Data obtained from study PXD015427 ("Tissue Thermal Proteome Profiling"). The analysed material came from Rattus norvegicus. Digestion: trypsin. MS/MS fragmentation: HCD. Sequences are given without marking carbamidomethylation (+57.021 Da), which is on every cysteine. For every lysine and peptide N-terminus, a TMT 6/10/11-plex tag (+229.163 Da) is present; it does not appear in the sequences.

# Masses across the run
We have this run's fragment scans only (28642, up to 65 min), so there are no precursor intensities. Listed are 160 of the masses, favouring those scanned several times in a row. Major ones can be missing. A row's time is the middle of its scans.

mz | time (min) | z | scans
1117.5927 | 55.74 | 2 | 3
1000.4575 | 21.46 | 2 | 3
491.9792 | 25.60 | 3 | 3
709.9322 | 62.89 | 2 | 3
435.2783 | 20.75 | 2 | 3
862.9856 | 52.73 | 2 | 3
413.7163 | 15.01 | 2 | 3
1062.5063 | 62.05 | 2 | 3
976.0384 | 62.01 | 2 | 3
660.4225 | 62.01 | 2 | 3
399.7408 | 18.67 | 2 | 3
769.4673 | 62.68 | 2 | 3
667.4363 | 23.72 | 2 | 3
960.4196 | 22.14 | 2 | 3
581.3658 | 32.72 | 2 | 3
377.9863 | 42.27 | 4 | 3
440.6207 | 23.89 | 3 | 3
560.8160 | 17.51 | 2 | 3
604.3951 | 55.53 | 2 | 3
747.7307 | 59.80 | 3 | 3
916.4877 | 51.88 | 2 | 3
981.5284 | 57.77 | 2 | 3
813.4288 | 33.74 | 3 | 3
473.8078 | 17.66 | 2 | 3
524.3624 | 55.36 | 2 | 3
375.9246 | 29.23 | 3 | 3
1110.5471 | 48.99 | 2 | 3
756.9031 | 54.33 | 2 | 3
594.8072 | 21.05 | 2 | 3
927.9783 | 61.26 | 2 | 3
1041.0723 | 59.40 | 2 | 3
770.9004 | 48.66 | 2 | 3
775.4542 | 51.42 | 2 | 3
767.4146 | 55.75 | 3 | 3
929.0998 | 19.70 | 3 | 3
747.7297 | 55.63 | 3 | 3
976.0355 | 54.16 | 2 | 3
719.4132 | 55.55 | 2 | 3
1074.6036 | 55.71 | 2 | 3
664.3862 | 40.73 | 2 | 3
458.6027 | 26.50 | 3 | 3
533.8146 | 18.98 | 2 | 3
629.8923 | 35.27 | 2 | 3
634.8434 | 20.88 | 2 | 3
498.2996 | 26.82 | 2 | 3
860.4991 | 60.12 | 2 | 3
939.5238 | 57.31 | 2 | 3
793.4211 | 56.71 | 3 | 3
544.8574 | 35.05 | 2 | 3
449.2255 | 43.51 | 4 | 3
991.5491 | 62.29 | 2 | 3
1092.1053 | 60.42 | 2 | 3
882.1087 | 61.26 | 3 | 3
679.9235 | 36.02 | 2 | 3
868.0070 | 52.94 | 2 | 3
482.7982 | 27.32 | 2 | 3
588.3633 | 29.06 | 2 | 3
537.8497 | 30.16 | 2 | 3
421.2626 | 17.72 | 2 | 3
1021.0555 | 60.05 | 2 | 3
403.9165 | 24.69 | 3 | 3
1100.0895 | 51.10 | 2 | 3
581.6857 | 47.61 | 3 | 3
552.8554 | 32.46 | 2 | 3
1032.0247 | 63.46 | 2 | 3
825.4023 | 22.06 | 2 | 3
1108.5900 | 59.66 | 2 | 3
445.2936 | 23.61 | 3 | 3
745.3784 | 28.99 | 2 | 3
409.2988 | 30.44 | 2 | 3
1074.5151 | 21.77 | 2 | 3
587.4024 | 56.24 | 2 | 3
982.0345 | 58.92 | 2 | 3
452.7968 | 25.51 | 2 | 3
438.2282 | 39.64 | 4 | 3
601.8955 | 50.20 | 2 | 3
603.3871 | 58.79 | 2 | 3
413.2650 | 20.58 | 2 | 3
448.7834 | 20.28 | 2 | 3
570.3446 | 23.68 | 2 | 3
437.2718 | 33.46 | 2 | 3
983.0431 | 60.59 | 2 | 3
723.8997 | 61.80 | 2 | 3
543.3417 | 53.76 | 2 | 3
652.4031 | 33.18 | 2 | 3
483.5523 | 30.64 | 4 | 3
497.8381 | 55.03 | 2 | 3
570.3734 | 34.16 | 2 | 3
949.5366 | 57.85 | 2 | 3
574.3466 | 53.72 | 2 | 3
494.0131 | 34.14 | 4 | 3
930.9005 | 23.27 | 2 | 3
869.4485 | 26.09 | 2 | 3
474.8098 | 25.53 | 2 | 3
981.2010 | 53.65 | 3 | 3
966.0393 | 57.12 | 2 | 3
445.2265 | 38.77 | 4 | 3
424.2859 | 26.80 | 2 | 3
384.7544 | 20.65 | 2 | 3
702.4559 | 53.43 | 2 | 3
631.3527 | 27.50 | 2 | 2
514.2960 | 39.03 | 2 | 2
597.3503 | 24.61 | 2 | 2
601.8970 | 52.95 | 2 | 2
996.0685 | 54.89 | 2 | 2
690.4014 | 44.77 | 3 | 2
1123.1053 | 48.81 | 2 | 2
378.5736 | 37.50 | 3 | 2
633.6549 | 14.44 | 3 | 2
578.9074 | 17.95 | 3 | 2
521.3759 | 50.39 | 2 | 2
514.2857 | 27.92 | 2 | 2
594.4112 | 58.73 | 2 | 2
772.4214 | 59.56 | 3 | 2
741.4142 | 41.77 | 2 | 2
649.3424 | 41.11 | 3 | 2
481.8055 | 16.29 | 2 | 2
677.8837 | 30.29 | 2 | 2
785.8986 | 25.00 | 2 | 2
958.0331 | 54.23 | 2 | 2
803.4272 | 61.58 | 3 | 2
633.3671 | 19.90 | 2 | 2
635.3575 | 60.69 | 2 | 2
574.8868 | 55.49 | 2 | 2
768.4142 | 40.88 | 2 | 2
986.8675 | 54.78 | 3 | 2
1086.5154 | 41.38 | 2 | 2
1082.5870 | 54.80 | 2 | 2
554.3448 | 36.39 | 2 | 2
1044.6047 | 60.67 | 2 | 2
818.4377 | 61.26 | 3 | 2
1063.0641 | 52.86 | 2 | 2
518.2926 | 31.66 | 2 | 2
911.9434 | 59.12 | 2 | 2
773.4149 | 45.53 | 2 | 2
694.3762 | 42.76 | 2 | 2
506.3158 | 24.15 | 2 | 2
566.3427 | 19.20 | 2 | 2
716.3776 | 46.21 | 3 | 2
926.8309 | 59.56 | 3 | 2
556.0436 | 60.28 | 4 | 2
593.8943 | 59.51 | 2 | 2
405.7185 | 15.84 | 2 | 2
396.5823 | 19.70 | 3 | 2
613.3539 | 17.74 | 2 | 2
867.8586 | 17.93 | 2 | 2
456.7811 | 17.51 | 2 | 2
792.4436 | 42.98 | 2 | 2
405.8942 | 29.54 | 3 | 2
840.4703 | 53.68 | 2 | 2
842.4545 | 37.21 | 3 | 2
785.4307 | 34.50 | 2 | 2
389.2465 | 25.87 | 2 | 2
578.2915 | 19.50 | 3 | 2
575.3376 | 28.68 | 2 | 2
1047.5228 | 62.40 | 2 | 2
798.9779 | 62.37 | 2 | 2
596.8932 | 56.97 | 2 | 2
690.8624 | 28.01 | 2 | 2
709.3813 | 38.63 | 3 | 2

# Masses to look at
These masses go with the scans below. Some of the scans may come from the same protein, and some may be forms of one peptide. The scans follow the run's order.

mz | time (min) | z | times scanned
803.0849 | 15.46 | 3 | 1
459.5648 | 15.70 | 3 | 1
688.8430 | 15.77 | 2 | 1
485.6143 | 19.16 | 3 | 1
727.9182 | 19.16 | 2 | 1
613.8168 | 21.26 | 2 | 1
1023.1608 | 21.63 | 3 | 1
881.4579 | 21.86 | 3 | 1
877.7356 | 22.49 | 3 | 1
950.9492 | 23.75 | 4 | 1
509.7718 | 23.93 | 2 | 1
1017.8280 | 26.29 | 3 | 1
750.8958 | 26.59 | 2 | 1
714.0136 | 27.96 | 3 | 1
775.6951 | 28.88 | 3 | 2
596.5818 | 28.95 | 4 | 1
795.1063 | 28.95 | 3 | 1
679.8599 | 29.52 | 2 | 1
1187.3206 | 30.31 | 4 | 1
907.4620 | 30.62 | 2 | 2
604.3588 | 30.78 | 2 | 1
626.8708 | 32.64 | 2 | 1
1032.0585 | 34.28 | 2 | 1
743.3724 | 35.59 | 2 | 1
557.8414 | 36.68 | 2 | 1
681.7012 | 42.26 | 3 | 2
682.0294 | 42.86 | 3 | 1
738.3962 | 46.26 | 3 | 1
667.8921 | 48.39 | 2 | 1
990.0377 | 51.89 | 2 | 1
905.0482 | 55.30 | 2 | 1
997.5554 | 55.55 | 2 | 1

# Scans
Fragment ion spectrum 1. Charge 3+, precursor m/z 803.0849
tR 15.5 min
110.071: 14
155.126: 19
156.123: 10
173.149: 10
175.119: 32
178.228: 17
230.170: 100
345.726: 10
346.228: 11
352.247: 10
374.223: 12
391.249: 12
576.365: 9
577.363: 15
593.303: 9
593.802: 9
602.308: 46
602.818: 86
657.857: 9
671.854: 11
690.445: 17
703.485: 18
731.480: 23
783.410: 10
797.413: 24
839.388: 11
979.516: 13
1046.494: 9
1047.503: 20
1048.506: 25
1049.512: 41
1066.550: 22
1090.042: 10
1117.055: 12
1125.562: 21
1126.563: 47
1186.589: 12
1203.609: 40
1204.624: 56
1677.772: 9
Top candidate: GSKPCTDHSCEASKR (very high)
Protein: Zona pellucida binding protein (Zpbp, Q6AXU2)
Explained peaks: 110.071 = immonium H, 175.119 = y1, 230.170 = tag ion, 345.726 = y4^2, 346.228 = a2, 374.223 = b2, 593.303 = y8-18^2, 593.802 = y8-18^2 13C, 602.308 = y8^2, 602.818 = b7^2, 690.445 = y4, 703.485 = a3, 731.480 = b3, 797.413 = precursor-17^3, 979.516 = y6, 1066.550 = y7, 1186.589 = y8-17, 1203.609 = y8

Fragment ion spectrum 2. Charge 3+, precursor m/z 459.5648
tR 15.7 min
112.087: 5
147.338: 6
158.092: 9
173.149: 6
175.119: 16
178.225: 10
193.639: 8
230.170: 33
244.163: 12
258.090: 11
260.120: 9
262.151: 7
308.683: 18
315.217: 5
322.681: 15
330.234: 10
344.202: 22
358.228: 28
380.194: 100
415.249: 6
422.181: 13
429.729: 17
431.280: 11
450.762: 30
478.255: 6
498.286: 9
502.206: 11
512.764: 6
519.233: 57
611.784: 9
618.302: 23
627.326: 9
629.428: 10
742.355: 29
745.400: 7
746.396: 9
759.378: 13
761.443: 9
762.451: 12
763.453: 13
Top candidate: REEDVPCSR (very high)
Protein: Tetratricopeptide repeat protein 27 (Ttc27, D3ZTG2)
Explained peaks: 112.087 = immonium R-17, 158.092 = y1-17, 175.119 = y1, 193.639 = b1^2, 230.170 = tag ion, 258.090 = internal-PC, 260.120 = y4^2, 262.151 = y2, 322.681 = b3^2, 380.194 = b4^2, 422.181 = y3, 429.729 = b5^2, 478.255 = b6^2, 498.286 = b2-17, 502.206 = y4-17, 519.233 = y4, 618.302 = y5, 627.326 = b3-17, 742.355 = b4-17, 759.378 = b4

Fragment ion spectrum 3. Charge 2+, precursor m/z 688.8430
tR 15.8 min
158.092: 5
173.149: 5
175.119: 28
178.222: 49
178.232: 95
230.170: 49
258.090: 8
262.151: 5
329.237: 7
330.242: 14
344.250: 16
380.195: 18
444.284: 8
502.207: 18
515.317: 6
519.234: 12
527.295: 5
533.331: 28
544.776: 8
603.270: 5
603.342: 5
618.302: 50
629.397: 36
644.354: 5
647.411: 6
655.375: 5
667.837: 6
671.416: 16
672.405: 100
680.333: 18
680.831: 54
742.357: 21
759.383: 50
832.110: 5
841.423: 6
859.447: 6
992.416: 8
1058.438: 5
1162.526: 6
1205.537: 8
The same neutral mass as scan 2, at another charge and at about the same time. Shared peaks include that scan's b4, b4^2, y1, y2, y4 and y5.
Top candidate: REEDVPCSR (very high)
Protein: Tetratricopeptide repeat protein 27 (Ttc27, D3ZTG2)
Explained peaks: 158.092 = y1-17, 175.119 = y1, 230.170 = tag ion, 262.151 = y2, 380.195 = b4^2, 502.207 = y4-17, 515.317 = b2, 519.234 = y4, 618.302 = y5, 644.354 = b3, 680.333 = precursor-17^2, 742.357 = b4-17, 759.383 = b4, 841.423 = b5-17

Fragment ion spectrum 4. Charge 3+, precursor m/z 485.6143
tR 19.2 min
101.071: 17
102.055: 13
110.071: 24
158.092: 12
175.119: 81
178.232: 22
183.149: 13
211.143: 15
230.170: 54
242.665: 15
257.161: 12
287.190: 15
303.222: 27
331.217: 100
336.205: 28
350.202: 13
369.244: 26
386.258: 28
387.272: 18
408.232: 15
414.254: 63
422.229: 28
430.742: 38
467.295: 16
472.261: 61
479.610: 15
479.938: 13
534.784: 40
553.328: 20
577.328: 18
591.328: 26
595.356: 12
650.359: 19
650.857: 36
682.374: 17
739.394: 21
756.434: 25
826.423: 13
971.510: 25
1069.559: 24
Top candidate: RPSEGSQPLVR (very high)
Protein: Calmodulin-regulated spectrin-associated protein 1 (Camsap1, D3Z8E6)
Explained peaks: 101.071 = immonium Q, 102.055 = immonium E, 158.092 = y1-17, 175.119 = y1, 183.149 = internal-PL-28, 211.143 = internal-PL, 230.170 = tag ion, 242.665 = y4^2, 257.161 = y2-17, 350.202 = b4^2, 387.272 = y3, 422.229 = b6^2, 467.295 = y4-17, 479.610 = precursor-18^3, 479.938 = precursor-17^3, 534.784 = b8^2, 553.328 = b3-17, 591.328 = b9^2, 595.356 = y5-17, 682.374 = b4-17, 739.394 = b5-17, 826.423 = b6-17, 971.510 = b7, 1069.559 = y10

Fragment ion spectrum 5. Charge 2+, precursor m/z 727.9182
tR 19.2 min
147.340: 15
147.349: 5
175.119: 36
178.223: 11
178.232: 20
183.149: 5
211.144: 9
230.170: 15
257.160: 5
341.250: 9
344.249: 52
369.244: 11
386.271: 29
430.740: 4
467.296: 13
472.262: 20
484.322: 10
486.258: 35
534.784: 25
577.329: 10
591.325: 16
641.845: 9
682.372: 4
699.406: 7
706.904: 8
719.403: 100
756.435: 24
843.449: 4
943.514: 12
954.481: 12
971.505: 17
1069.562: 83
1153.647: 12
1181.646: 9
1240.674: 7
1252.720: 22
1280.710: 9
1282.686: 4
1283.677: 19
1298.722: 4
The same neutral mass as scan 4, in a different charge state and at about the same time. Recurring here: scan 4's b7, b8^2, b9^2, y1 and y10.
Top candidate: RPSEGSQPLVR (very high)
Protein: Calmodulin-regulated spectrin-associated protein 1 (Camsap1, D3Z8E6)
Explained peaks: 175.119 = y1, 183.149 = internal-PL-28, 211.144 = internal-PL, 230.170 = tag ion, 257.160 = y2-17, 386.271 = b1, 467.296 = y4-17, 484.322 = y4, 486.258 = b7^2, 534.784 = b8^2, 591.325 = b9^2, 682.372 = b4-17, 719.403 = precursor-17^2, 843.449 = b6, 943.514 = a7, 954.481 = b7-17, 971.505 = b7, 1069.562 = y10, 1153.647 = a9, 1181.646 = b9, 1252.720 = a10, 1280.710 = b10

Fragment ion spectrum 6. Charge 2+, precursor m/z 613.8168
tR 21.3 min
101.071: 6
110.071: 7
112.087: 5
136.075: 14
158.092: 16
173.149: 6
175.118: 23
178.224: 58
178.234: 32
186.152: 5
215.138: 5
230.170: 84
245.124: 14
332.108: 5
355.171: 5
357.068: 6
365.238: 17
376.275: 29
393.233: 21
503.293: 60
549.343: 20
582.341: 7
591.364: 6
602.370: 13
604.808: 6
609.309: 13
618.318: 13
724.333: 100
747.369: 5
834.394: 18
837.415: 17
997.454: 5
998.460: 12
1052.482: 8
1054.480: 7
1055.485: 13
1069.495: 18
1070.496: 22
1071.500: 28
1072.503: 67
Top candidate: YSEDIQSR (very high)
Protein: RCG47812, isoform CRA_a (Ms4a14, A6I088)
Explained peaks: 101.071 = immonium Q, 112.087 = immonium R-17, 136.075 = immonium Y, 158.092 = y1-17, 175.118 = y1, 230.170 = tag ion, 245.124 = y2-17, 332.108 = internal-SED, 365.238 = a1, 393.233 = b1, 503.293 = y4, 604.808 = precursor-18^2, 609.309 = b3, 618.318 = y5, 724.333 = b4, 747.369 = y6, 834.394 = y7, 837.415 = b5

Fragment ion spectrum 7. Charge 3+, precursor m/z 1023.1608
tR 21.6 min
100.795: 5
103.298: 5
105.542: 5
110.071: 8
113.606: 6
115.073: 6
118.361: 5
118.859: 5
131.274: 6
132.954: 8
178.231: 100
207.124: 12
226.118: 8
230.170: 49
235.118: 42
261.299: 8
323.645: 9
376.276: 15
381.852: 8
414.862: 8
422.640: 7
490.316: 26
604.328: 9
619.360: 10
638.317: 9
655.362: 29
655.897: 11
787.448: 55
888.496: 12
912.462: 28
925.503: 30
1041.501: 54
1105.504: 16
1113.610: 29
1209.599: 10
Top candidate: M[+15.9949]QVDQEEPHTEEQQPQTPAENK (high)
Protein: Heat shock 70 kDa protein 4 (Hspa4, O88600)
Explained peaks: 110.071 = immonium H, 230.170 = tag ion, 376.276 = y1, 490.316 = y2, 604.328 = b3, 619.360 = y3, 655.362 = b4-64, 787.448 = y5, 888.496 = y6, 912.462 = b6-64, 1041.501 = b7-64, 1105.504 = b7, 1113.610 = y8

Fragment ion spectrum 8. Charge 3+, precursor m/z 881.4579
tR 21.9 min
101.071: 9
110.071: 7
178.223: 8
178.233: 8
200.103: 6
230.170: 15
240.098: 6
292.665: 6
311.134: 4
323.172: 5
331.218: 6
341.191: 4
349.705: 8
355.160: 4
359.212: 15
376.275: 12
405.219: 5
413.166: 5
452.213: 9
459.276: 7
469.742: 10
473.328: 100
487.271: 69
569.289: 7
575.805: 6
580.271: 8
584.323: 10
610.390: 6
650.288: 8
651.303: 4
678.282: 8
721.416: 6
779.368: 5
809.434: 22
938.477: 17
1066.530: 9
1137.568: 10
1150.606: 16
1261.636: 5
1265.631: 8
Top candidate: EQPPQEQAQVQPAEDQHPK (very high)
Protein: RCG47812, isoform CRA_a (Ms4a14, A6I088)
Explained peaks: 101.071 = immonium Q, 110.071 = immonium H, 200.103 = internal-QA, 230.170 = tag ion, 323.172 = internal-QPP, 331.218 = a1, 355.160 = internal-PQE, 359.212 = b1, 376.275 = y1, 413.166 = internal-PAED, 452.213 = internal-PPQE, 459.276 = a2, 473.328 = y2, 487.271 = b2, 575.805 = y8^2, 580.271 = internal-PPQEQ, 584.323 = b3, 610.390 = y3, 678.282 = internal-PAEDQH, 721.416 = y4-17, 809.434 = b5, 938.477 = b6, 1066.530 = b7, 1137.568 = b8, 1150.606 = y8, 1261.636 = y9-17, 1265.631 = b9

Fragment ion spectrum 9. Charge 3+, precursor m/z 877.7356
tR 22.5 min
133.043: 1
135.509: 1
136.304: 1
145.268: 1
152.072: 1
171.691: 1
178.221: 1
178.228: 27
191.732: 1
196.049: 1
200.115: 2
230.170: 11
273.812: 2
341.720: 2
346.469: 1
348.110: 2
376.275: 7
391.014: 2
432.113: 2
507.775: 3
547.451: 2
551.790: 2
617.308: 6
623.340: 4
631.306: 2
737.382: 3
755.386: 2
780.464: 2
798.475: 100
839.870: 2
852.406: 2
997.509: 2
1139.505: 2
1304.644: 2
Top candidate: REQELESCACADTDNSCK (high)
Protein: Disintegrin and metalloproteinase domain-containing protein 17 (Adam17, Q9Z1K9)
Explained peaks: 133.043 = immonium C(cam), 230.170 = tag ion, 376.275 = y1, 507.775 = b6^2, 623.340 = y3, 631.306 = b8^2, 737.382 = y4, 755.386 = b4-17, 839.870 = b12^2, 852.406 = y5, 997.509 = b6-17, 1139.505 = y8

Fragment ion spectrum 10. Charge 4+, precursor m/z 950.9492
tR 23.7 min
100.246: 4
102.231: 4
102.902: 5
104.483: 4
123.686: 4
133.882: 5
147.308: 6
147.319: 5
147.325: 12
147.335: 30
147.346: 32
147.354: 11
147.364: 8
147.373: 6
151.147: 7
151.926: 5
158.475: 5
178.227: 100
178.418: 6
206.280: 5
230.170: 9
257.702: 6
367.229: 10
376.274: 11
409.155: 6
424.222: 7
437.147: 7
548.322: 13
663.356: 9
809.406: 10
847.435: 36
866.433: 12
Top candidate: HAEQNGPVDGQGDNPGTQAAEHGADTAVPSDGDK (low)
Protein: Heat shock 70 kDa protein 4 (Hspa4, O88600), if the peptide is right
Explained peaks: 230.170 = tag ion, 367.229 = b1, 376.274 = y1, 424.222 = y6^2, 548.322 = y3, 663.356 = y4, 809.406 = b5, 847.435 = y6, 866.433 = b6

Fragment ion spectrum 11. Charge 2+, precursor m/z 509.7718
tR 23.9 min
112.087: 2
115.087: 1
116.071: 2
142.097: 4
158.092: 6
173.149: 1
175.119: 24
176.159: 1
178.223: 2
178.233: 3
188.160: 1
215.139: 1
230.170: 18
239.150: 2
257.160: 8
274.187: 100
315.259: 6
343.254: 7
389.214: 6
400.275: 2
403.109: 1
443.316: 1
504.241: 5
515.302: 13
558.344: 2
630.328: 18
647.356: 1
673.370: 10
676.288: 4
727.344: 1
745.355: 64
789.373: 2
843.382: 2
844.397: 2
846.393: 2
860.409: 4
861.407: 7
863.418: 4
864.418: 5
Top candidate: LGDDDVR (very high)
Protein: Caprin-1 (Caprin1, Q5M9G3)
Explained peaks: 112.087 = immonium R-17, 158.092 = y1-17, 175.119 = y1, 230.170 = tag ion, 257.160 = y2-17, 274.187 = y2, 315.259 = a1, 343.254 = b1, 389.214 = y3, 400.275 = b2, 403.109 = internal-GDDD, 504.241 = y4, 515.302 = b3, 630.328 = b4, 676.288 = y6, 727.344 = b5-18, 745.355 = b5

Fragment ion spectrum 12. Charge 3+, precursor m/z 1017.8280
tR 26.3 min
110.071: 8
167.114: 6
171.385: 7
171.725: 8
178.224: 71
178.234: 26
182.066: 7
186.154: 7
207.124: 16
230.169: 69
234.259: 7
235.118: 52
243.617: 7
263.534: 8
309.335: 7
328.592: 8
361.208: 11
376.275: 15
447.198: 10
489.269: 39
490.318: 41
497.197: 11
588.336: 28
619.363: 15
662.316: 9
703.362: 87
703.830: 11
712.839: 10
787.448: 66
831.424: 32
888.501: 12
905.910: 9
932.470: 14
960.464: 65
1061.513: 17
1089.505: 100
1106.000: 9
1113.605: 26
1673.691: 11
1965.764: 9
Compared with scan 7, the neutral mass is about 16.00 Da lighter. Shared peaks include scan 7's y1, y2, y3, y5, y6 and y8. Shifted by that mass: scan 7's b3 to 588.336, b7 to 1089.505.
Top candidate: MQVDQEEPHTEEQQPQTPAENK (very high)
Protein: Heat shock 70 kDa protein 4 (Hspa4, O88600)
Explained peaks: 110.071 = immonium H, 207.124 = internal-PH-28, 230.169 = tag ion, 235.118 = internal-PH, 361.208 = b1, 376.275 = y1, 489.269 = b2, 490.318 = y2, 497.197 = internal-HTEE, 588.336 = b3, 619.363 = y3, 662.316 = b9^2, 703.362 = b4, 703.830 = b10-18^2, 712.839 = b10^2, 787.448 = y5, 831.424 = b5, 888.501 = y6, 905.910 = b13^2, 932.470 = a6, 960.464 = b6, 1061.513 = a7, 1089.505 = b7, 1113.605 = y8

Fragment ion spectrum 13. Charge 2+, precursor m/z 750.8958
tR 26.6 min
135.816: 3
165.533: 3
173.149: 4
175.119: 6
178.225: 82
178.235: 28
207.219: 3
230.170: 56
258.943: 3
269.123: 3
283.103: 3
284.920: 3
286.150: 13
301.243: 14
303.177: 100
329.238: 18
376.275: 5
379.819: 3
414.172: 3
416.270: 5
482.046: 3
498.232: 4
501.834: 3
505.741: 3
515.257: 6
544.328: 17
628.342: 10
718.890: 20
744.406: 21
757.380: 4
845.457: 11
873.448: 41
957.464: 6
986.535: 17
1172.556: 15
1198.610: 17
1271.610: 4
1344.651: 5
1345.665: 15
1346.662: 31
Top candidate: VSQAEEIPDQR (very high)
Protein: Calmodulin-regulated spectrin-associated protein 1 (Camsap1, D3Z8E6)
Explained peaks: 175.119 = y1, 230.170 = tag ion, 286.150 = y2-17, 301.243 = a1, 303.177 = y2, 329.238 = b1, 416.270 = b2, 498.232 = y4-17, 515.257 = y4, 544.328 = b3, 628.342 = y5, 744.406 = b5, 757.380 = y6, 845.457 = a6, 873.448 = b6, 957.464 = y8, 986.535 = b7, 1172.556 = y10, 1198.610 = b9

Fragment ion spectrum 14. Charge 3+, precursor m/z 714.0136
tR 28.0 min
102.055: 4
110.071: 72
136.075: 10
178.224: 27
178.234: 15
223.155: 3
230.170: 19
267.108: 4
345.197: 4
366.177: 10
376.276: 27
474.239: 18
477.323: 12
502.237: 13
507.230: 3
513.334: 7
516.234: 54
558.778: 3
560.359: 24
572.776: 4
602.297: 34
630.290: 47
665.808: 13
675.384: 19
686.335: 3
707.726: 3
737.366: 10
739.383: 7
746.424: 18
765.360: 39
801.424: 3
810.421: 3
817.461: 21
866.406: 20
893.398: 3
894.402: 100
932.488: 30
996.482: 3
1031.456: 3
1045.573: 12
Top candidate: EDQYEHLDAADM[+15.9949]TK (very high)
Protein: Heat shock 70 kDa protein 4 (Hspa4, O88600)
Explained peaks: 102.055 = immonium E, 110.071 = immonium H, 136.075 = immonium Y, 230.170 = tag ion, 267.108 = internal-EH, 366.177 = internal-HLD, 376.276 = y1, 474.239 = b2, 477.323 = y2, 507.230 = b6-18^2, 516.234 = b6^2, 560.359 = y3-64, 572.776 = b7^2, 602.297 = b3, 630.290 = b8^2, 665.808 = b9^2, 675.384 = y4-64, 737.366 = a4, 739.383 = y4, 746.424 = y5-64, 765.360 = b4, 810.421 = y5, 817.461 = y6-64, 866.406 = a5, 894.402 = b5, 932.488 = y7-64, 996.482 = y7, 1031.456 = b6, 1045.573 = y8-64

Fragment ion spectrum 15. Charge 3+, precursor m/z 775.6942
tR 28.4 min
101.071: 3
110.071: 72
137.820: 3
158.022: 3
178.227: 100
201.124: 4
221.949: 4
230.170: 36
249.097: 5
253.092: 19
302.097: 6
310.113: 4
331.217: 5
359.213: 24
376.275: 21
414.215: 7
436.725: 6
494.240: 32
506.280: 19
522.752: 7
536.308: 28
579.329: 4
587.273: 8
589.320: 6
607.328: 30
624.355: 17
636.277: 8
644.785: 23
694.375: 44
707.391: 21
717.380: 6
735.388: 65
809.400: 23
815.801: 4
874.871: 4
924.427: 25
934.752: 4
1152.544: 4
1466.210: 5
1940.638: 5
Top candidate: EFTQHN[+0.9840]GEDLDDGTCK (very high)
Protein: Calmodulin-regulated spectrin-associated protein 1 (Camsap1, D3Z8E6)
Explained peaks: 101.071 = immonium Q, 110.071 = immonium H, 230.170 = tag ion, 253.092 = internal-HN[+0.9840], 302.097 = internal-N[+0.9840]GE, 310.113 = internal-HN[+0.9840]G, 331.217 = a1, 359.213 = b1, 376.275 = y1, 436.725 = b5^2, 494.240 = b6^2, 506.280 = b2, 522.752 = b7^2, 536.308 = y2, 579.329 = a3, 587.273 = b8^2, 589.320 = b3-18, 607.328 = b3, 636.277 = b9-17^2, 644.785 = b9^2, 694.375 = y4, 707.391 = a4, 717.380 = b4-18, 735.388 = b4, 809.400 = y5, 924.427 = y6, 1152.544 = y8

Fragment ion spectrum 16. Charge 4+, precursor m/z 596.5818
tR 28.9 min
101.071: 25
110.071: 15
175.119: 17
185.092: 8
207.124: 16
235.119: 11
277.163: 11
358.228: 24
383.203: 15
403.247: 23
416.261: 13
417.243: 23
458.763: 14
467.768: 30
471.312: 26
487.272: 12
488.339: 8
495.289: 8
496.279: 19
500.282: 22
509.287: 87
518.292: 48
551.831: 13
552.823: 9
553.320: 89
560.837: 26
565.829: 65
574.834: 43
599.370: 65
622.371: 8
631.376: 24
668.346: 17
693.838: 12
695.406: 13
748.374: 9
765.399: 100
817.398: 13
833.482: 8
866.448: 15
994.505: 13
Top candidate: QIQPHTTIIQQTPDHQLR (very high)
Protein: RCG47812, isoform CRA_a (Ms4a14, A6I088)
Explained peaks: 101.071 = immonium Q, 110.071 = immonium H, 175.119 = y1, 207.124 = internal-PH-28, 235.119 = internal-PH, 277.163 = y4^2, 358.228 = b1, 383.203 = y6^2, 416.261 = y3, 417.243 = b5^2, 458.763 = b6-18^2, 467.768 = b6^2, 471.312 = b2, 509.287 = b7-18^2, 518.292 = b7^2, 553.320 = y4, 565.829 = b8-18^2, 574.834 = b8^2, 599.370 = b3, 622.371 = b9-18^2, 631.376 = b9^2, 668.346 = y5, 695.406 = b10^2, 748.374 = y6-17, 765.399 = y6, 833.482 = b5, 866.448 = y7, 994.505 = y8

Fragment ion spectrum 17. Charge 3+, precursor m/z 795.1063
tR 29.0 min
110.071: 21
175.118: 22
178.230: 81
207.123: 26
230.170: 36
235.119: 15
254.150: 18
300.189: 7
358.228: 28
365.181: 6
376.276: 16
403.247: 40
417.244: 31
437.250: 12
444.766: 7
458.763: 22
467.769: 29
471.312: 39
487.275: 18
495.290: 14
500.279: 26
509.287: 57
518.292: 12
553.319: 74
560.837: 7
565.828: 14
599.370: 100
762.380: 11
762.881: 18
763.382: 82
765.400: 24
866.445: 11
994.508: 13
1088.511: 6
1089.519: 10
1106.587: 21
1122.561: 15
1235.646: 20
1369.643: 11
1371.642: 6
The same neutral mass as scan 16, at another charge and at about the same time. Shared peaks include that scan's b5^2, b6^2, b7^2, y1, y4, y6, y7 and y8.
Top candidate: QIQPHTTIIQQTPDHQLR (very high)
Protein: RCG47812, isoform CRA_a (Ms4a14, A6I088)
Explained peaks: 110.071 = immonium H, 175.118 = y1, 207.123 = internal-PH-28, 230.170 = tag ion, 235.119 = internal-PH, 358.228 = b1, 417.244 = b5^2, 458.763 = b6-18^2, 467.769 = b6^2, 471.312 = b2, 509.287 = b7-18^2, 518.292 = b7^2, 553.319 = y4, 565.828 = b8-18^2, 599.370 = b3, 765.400 = y6, 866.445 = y7, 994.508 = y8, 1122.561 = y9, 1235.646 = y10

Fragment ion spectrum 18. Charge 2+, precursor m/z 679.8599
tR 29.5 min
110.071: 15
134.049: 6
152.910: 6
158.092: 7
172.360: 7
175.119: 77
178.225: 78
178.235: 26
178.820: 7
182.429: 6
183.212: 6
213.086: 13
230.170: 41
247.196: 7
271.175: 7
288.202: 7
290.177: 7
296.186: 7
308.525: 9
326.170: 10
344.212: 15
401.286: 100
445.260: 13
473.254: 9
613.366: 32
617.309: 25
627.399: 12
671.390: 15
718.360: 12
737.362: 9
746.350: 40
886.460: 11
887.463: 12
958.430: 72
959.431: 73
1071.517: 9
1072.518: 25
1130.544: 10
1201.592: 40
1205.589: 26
Top candidate: NEGSEPDLIR (very high)
Protein: Syntaxin-8 (Stx8, Q9Z2Q7)
Explained peaks: 158.092 = y1-17, 175.119 = y1, 213.086 = internal-PD, 230.170 = tag ion, 271.175 = y2-17, 288.202 = y2, 326.170 = internal-PDL, 344.212 = b1, 401.286 = y3, 445.260 = a2, 473.254 = b2, 613.366 = y5, 617.309 = b4, 718.360 = a5, 746.350 = b5, 886.460 = y8, 887.463 = y8 13C, 958.430 = b7, 959.431 = b7 13C, 1071.517 = b8

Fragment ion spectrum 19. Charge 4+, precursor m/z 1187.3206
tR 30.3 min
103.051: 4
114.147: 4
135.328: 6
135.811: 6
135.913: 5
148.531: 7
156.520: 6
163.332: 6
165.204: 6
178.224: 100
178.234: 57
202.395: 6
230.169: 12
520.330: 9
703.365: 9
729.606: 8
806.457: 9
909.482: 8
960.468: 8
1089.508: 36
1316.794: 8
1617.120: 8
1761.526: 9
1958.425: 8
Top candidate: MQVDQEEPHTEEQQPQTPAENKAESEEMETSQAGSK selected as M+1 (low)
Protein: Heat shock 70 kDa protein 4 (Hspa4, O88600), if the peptide is right
Explained peaks: 230.169 = tag ion, 520.330 = y3, 703.365 = b4, 806.457 = y6, 960.468 = b6, 1089.508 = b7

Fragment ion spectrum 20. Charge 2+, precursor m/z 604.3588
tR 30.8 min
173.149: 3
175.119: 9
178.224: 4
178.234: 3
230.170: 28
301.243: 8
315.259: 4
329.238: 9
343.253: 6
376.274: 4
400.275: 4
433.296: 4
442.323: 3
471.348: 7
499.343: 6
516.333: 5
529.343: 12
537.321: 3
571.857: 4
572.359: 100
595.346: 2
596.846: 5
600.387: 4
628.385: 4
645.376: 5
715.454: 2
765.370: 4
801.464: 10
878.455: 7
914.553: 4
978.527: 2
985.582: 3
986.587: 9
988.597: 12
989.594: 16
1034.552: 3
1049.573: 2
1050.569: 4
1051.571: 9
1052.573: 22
Top candidate: LGVEM[+15.9949]GK (high)
Protein: Phosphoribosyl pyrophosphate synthase-associated protein 2 (Prpsap2, O08618)
Explained peaks: 230.170 = tag ion, 315.259 = a1, 343.253 = b1, 376.274 = y1, 400.275 = b2, 433.296 = y2, 471.348 = a3, 499.343 = b3, 516.333 = y3-64, 572.359 = precursor-64^2, 595.346 = precursor-18^2, 600.387 = a4, 628.385 = b4, 645.376 = y4-64, 801.464 = y6-64

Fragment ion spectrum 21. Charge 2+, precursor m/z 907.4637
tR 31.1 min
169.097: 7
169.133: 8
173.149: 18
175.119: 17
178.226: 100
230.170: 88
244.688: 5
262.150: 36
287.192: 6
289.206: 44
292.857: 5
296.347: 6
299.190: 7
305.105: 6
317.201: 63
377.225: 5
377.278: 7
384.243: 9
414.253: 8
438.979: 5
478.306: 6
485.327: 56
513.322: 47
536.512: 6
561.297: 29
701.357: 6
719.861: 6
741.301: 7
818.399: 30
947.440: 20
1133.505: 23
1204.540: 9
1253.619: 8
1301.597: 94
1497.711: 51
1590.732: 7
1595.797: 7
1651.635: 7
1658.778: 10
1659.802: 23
Top candidate: SPVPAGEEAGELGESR (very high)
Protein: VPS39 subunit of HOPS complex (Vps39, A0A0G2KA50)
Explained peaks: 169.097 = internal-PA, 175.119 = y1, 230.170 = tag ion, 262.150 = y2, 289.206 = a1, 317.201 = b1, 414.253 = b2, 485.327 = a3, 513.322 = b3, 561.297 = y5, 818.399 = y8, 947.440 = y9, 1133.505 = y11, 1204.540 = y12, 1253.619 = b11, 1301.597 = y13, 1497.711 = y15

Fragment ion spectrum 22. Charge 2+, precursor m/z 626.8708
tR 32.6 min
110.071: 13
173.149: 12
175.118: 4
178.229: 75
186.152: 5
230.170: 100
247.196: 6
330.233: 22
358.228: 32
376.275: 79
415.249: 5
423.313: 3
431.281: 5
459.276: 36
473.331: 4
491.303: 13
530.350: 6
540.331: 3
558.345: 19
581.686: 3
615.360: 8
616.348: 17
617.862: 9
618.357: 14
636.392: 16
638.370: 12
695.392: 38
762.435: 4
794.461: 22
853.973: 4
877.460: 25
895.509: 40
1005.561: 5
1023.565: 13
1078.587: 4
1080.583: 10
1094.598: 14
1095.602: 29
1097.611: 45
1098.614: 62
Top candidate: QTVGFDK (very high)
Protein: Centrosomal protein of 76 kDa (Cep76, A6IXV7)
Explained peaks: 230.170 = tag ion, 330.233 = a1, 358.228 = b1, 376.275 = y1, 431.281 = a2, 459.276 = b2, 491.303 = y2, 530.350 = a3, 540.331 = b3-18, 558.345 = b3, 615.360 = b4, 617.862 = precursor-18^2, 618.357 = precursor-17^2, 638.370 = y3, 695.392 = y4, 762.435 = b5, 794.461 = y5, 877.460 = b6, 895.509 = y6

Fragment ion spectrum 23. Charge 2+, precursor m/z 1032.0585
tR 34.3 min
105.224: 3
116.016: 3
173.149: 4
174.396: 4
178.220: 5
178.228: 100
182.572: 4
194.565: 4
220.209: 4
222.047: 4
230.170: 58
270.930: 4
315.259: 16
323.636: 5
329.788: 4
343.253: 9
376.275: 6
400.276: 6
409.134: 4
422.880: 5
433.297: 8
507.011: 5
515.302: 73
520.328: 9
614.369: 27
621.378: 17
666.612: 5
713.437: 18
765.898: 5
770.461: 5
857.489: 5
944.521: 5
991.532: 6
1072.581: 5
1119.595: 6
Top candidate: IGDVVGSSGANQQTSGK (very high)
Protein: Phospholipase A-2-activating protein (Plaa, P54319)
Explained peaks: 230.170 = tag ion, 315.259 = a1, 343.253 = b1, 376.275 = y1, 400.276 = b2, 433.297 = y2, 515.302 = b3, 520.328 = y3, 614.369 = b4, 621.378 = y4, 713.437 = b5, 765.898 = y14-18^2, 770.461 = b6, 857.489 = b7, 944.521 = b8, 991.532 = y7, 1072.581 = b10, 1119.595 = y9

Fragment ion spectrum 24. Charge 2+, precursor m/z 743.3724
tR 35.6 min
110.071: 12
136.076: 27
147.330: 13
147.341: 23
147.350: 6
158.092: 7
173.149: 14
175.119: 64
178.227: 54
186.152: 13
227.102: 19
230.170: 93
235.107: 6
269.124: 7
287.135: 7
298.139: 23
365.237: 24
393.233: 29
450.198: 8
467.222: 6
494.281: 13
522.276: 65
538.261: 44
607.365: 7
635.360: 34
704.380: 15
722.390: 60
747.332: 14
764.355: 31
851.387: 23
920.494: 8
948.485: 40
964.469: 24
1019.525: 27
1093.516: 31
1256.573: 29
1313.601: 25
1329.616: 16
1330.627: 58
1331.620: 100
Top candidate: YEISPEAYER (very high)
Protein: Tubulin-folding cofactor B (Tbcb, Q1RP74)
Explained peaks: 136.076 = immonium Y, 158.092 = y1-17, 175.119 = y1, 227.102 = internal-PE, 230.170 = tag ion, 235.107 = internal-AY, 287.135 = y2-17, 298.139 = internal-PEA, 365.237 = a1, 393.233 = b1, 450.198 = y3-17, 467.222 = y3, 494.281 = a2, 522.276 = b2, 538.261 = y4, 607.365 = a3, 635.360 = b3, 704.380 = b4-18, 722.390 = b4, 747.332 = y6-17, 764.355 = y6, 851.387 = y7, 920.494 = a6, 948.485 = b6, 964.469 = y8, 1019.525 = b7, 1093.516 = y9

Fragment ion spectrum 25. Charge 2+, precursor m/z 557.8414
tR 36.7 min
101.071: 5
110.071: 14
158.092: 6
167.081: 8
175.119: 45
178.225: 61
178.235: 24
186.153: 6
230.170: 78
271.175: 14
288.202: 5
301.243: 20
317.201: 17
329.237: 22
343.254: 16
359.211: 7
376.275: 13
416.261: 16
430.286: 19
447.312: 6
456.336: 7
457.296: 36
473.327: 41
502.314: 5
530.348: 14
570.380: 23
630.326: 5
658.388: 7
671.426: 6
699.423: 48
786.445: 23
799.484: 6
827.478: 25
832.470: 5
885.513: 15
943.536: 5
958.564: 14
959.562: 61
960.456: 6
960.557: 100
Top candidate: VQLEQLR (low); else VQIEQIR (low)
Leucine and isoleucine cannot be told apart here.
Protein: Disintegrin and metalloproteinase domain-containing protein 17 (Adam17, Q9Z1K9)
Explained peaks, taking the likeliest candidate: 101.071 = immonium Q, 158.092 = y1-17, 175.119 = y1, 230.170 = tag ion, 271.175 = y2-17, 288.202 = y2, 301.243 = a1, 329.237 = b1, 416.261 = y3, 457.296 = b2, 570.380 = b3, 658.388 = y5, 671.426 = a4, 699.423 = b4, 786.445 = y6, 799.484 = a5, 827.478 = b5

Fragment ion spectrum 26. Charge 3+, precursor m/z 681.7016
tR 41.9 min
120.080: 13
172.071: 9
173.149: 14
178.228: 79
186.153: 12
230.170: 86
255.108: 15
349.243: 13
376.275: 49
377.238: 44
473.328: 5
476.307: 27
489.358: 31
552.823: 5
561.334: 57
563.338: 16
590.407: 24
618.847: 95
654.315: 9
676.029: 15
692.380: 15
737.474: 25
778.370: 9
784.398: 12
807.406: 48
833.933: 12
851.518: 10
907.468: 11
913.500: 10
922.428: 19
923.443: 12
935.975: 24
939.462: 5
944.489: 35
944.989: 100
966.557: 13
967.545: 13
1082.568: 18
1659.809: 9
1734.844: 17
Top candidate: FVSEDDRNNFTLK (very high)
Protein: Heat shock 70 kDa protein 4 (Hspa4, O88600)
Explained peaks: 120.080 = immonium F, 230.170 = tag ion, 349.243 = a1, 376.275 = y1, 377.238 = b1, 476.307 = b2, 489.358 = y2, 552.823 = y7-17^2, 561.334 = y7^2, 563.338 = b3, 590.407 = y3, 618.847 = y8^2, 676.029 = precursor-17^3, 692.380 = b4, 737.474 = y4, 784.398 = y11^2, 807.406 = b5, 833.933 = y12^2, 851.518 = y5, 922.428 = b6

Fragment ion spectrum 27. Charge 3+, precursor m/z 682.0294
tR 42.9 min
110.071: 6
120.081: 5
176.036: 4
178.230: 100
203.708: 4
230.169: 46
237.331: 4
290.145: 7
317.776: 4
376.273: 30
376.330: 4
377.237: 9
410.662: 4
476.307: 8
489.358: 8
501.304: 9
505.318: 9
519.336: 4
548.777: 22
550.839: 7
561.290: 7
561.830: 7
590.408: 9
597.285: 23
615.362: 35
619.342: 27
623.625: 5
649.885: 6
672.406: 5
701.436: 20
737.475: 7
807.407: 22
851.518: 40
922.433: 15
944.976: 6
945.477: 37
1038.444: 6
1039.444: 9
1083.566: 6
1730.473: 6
Relative to scan 26, this peptide measures about 0.98 Da heavier. Shared peaks include scan 26's b2, b5, b6, y1, y2, y3, y4 and y5. Shifted by that mass, divided by the ion's charge: scan 26's y7^2 to 561.830, y8^2 to 619.342.
Top candidate: FVSEDDRN[+0.9840]NFTLK (very high)
Protein: Heat shock 70 kDa protein 4 (Hspa4, O88600)
Explained peaks: 120.081 = immonium F, 230.169 = tag ion, 376.273 = y1, 377.237 = b1, 476.307 = b2, 489.358 = y2, 561.830 = y7^2, 590.408 = y3, 597.285 = b8^2, 619.342 = y8^2, 737.475 = y4, 807.407 = b5, 851.518 = y5, 922.433 = b6

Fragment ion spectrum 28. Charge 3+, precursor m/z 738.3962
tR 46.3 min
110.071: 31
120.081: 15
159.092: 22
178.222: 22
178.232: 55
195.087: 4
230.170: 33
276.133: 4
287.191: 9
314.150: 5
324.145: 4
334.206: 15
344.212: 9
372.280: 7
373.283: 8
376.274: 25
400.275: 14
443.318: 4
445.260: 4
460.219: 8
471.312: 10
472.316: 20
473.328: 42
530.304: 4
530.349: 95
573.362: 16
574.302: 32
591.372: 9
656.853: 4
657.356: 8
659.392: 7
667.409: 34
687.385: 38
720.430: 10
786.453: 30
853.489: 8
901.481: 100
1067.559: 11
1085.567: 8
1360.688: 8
Top candidate: NTELVDPSFQWHGPK (very high)
Protein: Zona pellucida binding protein (Zpbp, Q6AXU2)
Explained peaks: 110.071 = immonium H, 120.081 = immonium F, 159.092 = immonium W, 195.087 = internal-HG, 230.170 = tag ion, 276.133 = internal-FQ, 324.145 = internal-WH, 334.206 = y4^2, 344.212 = b1, 376.274 = y1, 445.260 = b2, 460.219 = internal-PSFQ, 473.328 = y2, 530.349 = y3, 574.302 = b3, 656.853 = y9^2, 659.392 = a4, 667.409 = y4, 687.385 = b4, 786.453 = b5, 853.489 = y5, 901.481 = b6, 1067.559 = b8-18, 1085.567 = b8, 1360.688 = b10

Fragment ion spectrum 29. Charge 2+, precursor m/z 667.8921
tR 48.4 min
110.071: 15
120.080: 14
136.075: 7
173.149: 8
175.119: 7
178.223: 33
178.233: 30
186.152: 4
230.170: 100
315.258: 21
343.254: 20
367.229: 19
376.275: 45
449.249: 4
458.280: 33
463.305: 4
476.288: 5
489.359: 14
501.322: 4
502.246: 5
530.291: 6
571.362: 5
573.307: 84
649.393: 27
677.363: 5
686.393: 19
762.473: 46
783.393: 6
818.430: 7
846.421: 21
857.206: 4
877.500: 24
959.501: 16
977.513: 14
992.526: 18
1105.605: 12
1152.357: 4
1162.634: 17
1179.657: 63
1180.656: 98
Top candidate: LDDICLK (very high)
Protein: Calmodulin-regulated spectrin-associated protein 1 (Camsap1, D3Z8E6)
Explained peaks: 230.170 = tag ion, 315.258 = a1, 343.254 = b1, 376.275 = y1, 458.280 = b2, 489.359 = y2, 573.307 = b3, 649.393 = y3, 686.393 = b4, 762.473 = y4, 818.430 = a5, 846.421 = b5, 877.500 = y5, 959.501 = b6, 992.526 = y6

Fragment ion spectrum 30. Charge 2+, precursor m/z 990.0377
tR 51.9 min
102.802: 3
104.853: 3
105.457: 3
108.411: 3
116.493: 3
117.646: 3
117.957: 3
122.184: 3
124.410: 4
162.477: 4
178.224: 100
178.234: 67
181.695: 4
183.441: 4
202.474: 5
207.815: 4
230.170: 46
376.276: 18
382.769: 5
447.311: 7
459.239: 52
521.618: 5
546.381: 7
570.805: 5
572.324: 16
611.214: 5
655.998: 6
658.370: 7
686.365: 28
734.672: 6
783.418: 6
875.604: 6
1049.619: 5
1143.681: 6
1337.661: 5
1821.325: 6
Top candidate: NDLNPM[+15.9949]FLDQVAK (very high)
Protein: Phospholipase A-2-activating protein (Plaa, P54319)
Explained peaks: 230.170 = tag ion, 376.276 = y1, 447.311 = y2, 459.239 = b2, 546.381 = y3, 572.324 = b3, 658.370 = a4, 686.365 = b4, 783.418 = b5, 1049.619 = y7

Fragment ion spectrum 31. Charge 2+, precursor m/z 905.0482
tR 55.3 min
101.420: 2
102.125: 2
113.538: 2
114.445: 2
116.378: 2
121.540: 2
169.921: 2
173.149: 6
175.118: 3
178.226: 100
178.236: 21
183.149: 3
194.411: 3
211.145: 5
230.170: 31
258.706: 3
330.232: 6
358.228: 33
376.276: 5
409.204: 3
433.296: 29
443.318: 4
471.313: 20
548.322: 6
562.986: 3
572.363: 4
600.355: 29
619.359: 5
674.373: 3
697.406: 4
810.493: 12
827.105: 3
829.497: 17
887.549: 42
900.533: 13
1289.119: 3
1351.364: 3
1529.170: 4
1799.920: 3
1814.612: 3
Top candidate: QLEPLVAPLADGK (very high)
Protein: VPS39 subunit of HOPS complex (Vps39, A0A0G2KA50)
Explained peaks: 183.149 = internal-PL-28, 211.145 = internal-PL, 230.170 = tag ion, 330.232 = a1, 358.228 = b1, 376.276 = y1, 433.296 = y2, 443.318 = a2, 471.313 = b2, 548.322 = y3, 572.363 = a3, 600.355 = b3, 619.359 = y4, 697.406 = b4, 810.493 = b5, 829.497 = y6, 900.533 = y7

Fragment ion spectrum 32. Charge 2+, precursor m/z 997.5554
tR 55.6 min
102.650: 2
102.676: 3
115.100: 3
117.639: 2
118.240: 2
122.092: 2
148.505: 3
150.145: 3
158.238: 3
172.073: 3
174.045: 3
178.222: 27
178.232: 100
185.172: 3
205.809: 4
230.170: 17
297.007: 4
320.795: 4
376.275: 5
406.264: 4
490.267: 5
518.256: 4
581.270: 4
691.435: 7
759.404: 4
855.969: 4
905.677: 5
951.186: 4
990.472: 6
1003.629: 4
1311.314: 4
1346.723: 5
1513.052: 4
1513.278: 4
Top candidate: GCALQCAILSPAFK (moderate)
Protein: Heat shock 70 kDa protein 4 (Hspa4, O88600) (or a close relative), if the peptide is right
Explained peaks: 230.170 = tag ion, 376.275 = y1, 490.267 = a3, 518.256 = b3, 691.435 = y4, 759.404 = b5, 990.472 = b7, 1346.723 = y10-17

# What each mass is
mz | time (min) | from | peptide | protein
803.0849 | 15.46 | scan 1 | GSKPCTDHSCEASKR | Zpbp
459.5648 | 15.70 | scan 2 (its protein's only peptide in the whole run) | REEDVPCSR | Ttc27 (rests on one peptide)
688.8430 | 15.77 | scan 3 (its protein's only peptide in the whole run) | REEDVPCSR | Ttc27 (rests on one peptide)
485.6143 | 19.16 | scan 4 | RPSEGSQPLVR | Camsap1
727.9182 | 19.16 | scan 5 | RPSEGSQPLVR | Camsap1
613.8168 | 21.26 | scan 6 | YSEDIQSR | Ms4a14
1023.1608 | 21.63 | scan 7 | M[+15.9949]QVDQEEPHTEEQQPQTPAENK | Hspa4
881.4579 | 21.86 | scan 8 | EQPPQEQAQVQPAEDQHPK | Ms4a14
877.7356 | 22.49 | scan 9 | REQELESCACADTDNSCK | Adam17
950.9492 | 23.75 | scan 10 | HAEQNGPVDGQGDNPGTQAAEHGADTAVPSDGDK (uncertain) | Hspa4, if the peptide is right
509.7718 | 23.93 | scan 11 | LGDDDVR | Caprin1
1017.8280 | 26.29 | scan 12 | MQVDQEEPHTEEQQPQTPAENK | Hspa4
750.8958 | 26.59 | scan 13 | VSQAEEIPDQR | Camsap1
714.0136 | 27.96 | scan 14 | EDQYEHLDAADM[+15.9949]TK | Hspa4
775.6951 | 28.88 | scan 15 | EFTQHN[+0.9840]GEDLDDGTCK | Camsap1
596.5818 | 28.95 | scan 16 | QIQPHTTIIQQTPDHQLR | Ms4a14
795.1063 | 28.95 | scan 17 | QIQPHTTIIQQTPDHQLR | Ms4a14
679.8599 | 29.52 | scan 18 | NEGSEPDLIR | Stx8
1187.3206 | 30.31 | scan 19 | MQVDQEEPHTEEQQPQTPAENKAESEEMETSQAGSK selected as M+1 (uncertain) | Hspa4, if the peptide is right
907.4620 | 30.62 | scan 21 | SPVPAGEEAGELGESR | Vps39
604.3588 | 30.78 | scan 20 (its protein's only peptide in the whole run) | LGVEM[+15.9949]GK | Prpsap2 (rests on one peptide)
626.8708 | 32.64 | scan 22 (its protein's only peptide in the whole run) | QTVGFDK | Cep76 (rests on one peptide)
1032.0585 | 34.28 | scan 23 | IGDVVGSSGANQQTSGK | Plaa
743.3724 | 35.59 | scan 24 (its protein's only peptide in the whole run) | YEISPEAYER | Tbcb (rests on one peptide)
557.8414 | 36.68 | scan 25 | VQLEQLR (I or L uncertain) | Adam17
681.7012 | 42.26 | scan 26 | FVSEDDRNNFTLK | Hspa4
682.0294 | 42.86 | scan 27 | FVSEDDRN[+0.9840]NFTLK | Hspa4
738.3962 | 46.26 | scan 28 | NTELVDPSFQWHGPK | Zpbp
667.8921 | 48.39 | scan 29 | LDDICLK | Camsap1
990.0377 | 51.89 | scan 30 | NDLNPM[+15.9949]FLDQVAK | Plaa
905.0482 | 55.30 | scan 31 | QLEPLVAPLADGK | Vps39
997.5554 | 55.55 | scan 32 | GCALQCAILSPAFK (uncertain) | Hspa4 (or a close relative), if the peptide is right

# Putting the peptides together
- Scans 1 and 28: 2 peptides of Zona pellucida binding protein (Zpbp, Q6AXU2). These scans cover residues 151-165 and 302-316 of its 409 residues.
- Scans 4, 5, 13, 15 and 29: 4 peptides of Calmodulin-regulated spectrin-associated protein 1 (Camsap1, D3Z8E6). These scans cover residues 287-293, 450-460, 645-655 and 956-971 of its 1604 residues.
- Scans 6, 8, 16 and 17: 3 peptides of RCG47812, isoform CRA_a (Ms4a14, A6I088). These scans cover residues 798-805, 884-902 and 1004-1021 of its 1139 residues.
- Scans 7, 12, 14, 26 and 27: 3 peptides of Heat shock 70 kDa protein 4 (Hspa4, O88600). These scans cover residues 522-543, 639-651 and 720-733 of its 840 residues. Scans 10, 19 and 32 may belong here too.
- Scans 9 and 25: 2 peptides of Disintegrin and metalloproteinase domain-containing protein 17 (Adam17, Q9Z1K9). These scans cover residues 277-283 and 584-601 of its 827 residues.
- Scans 21 and 31: 2 peptides of VPS39 subunit of HOPS complex (Vps39, A0A0G2KA50). These scans cover residues 203-215 and 644-659 of its 884 residues.
- Scans 23 and 30: 2 peptides of Phospholipase A-2-activating protein (Plaa, P54319). These scans cover residues 377-393 and 437-449 of its 795 residues.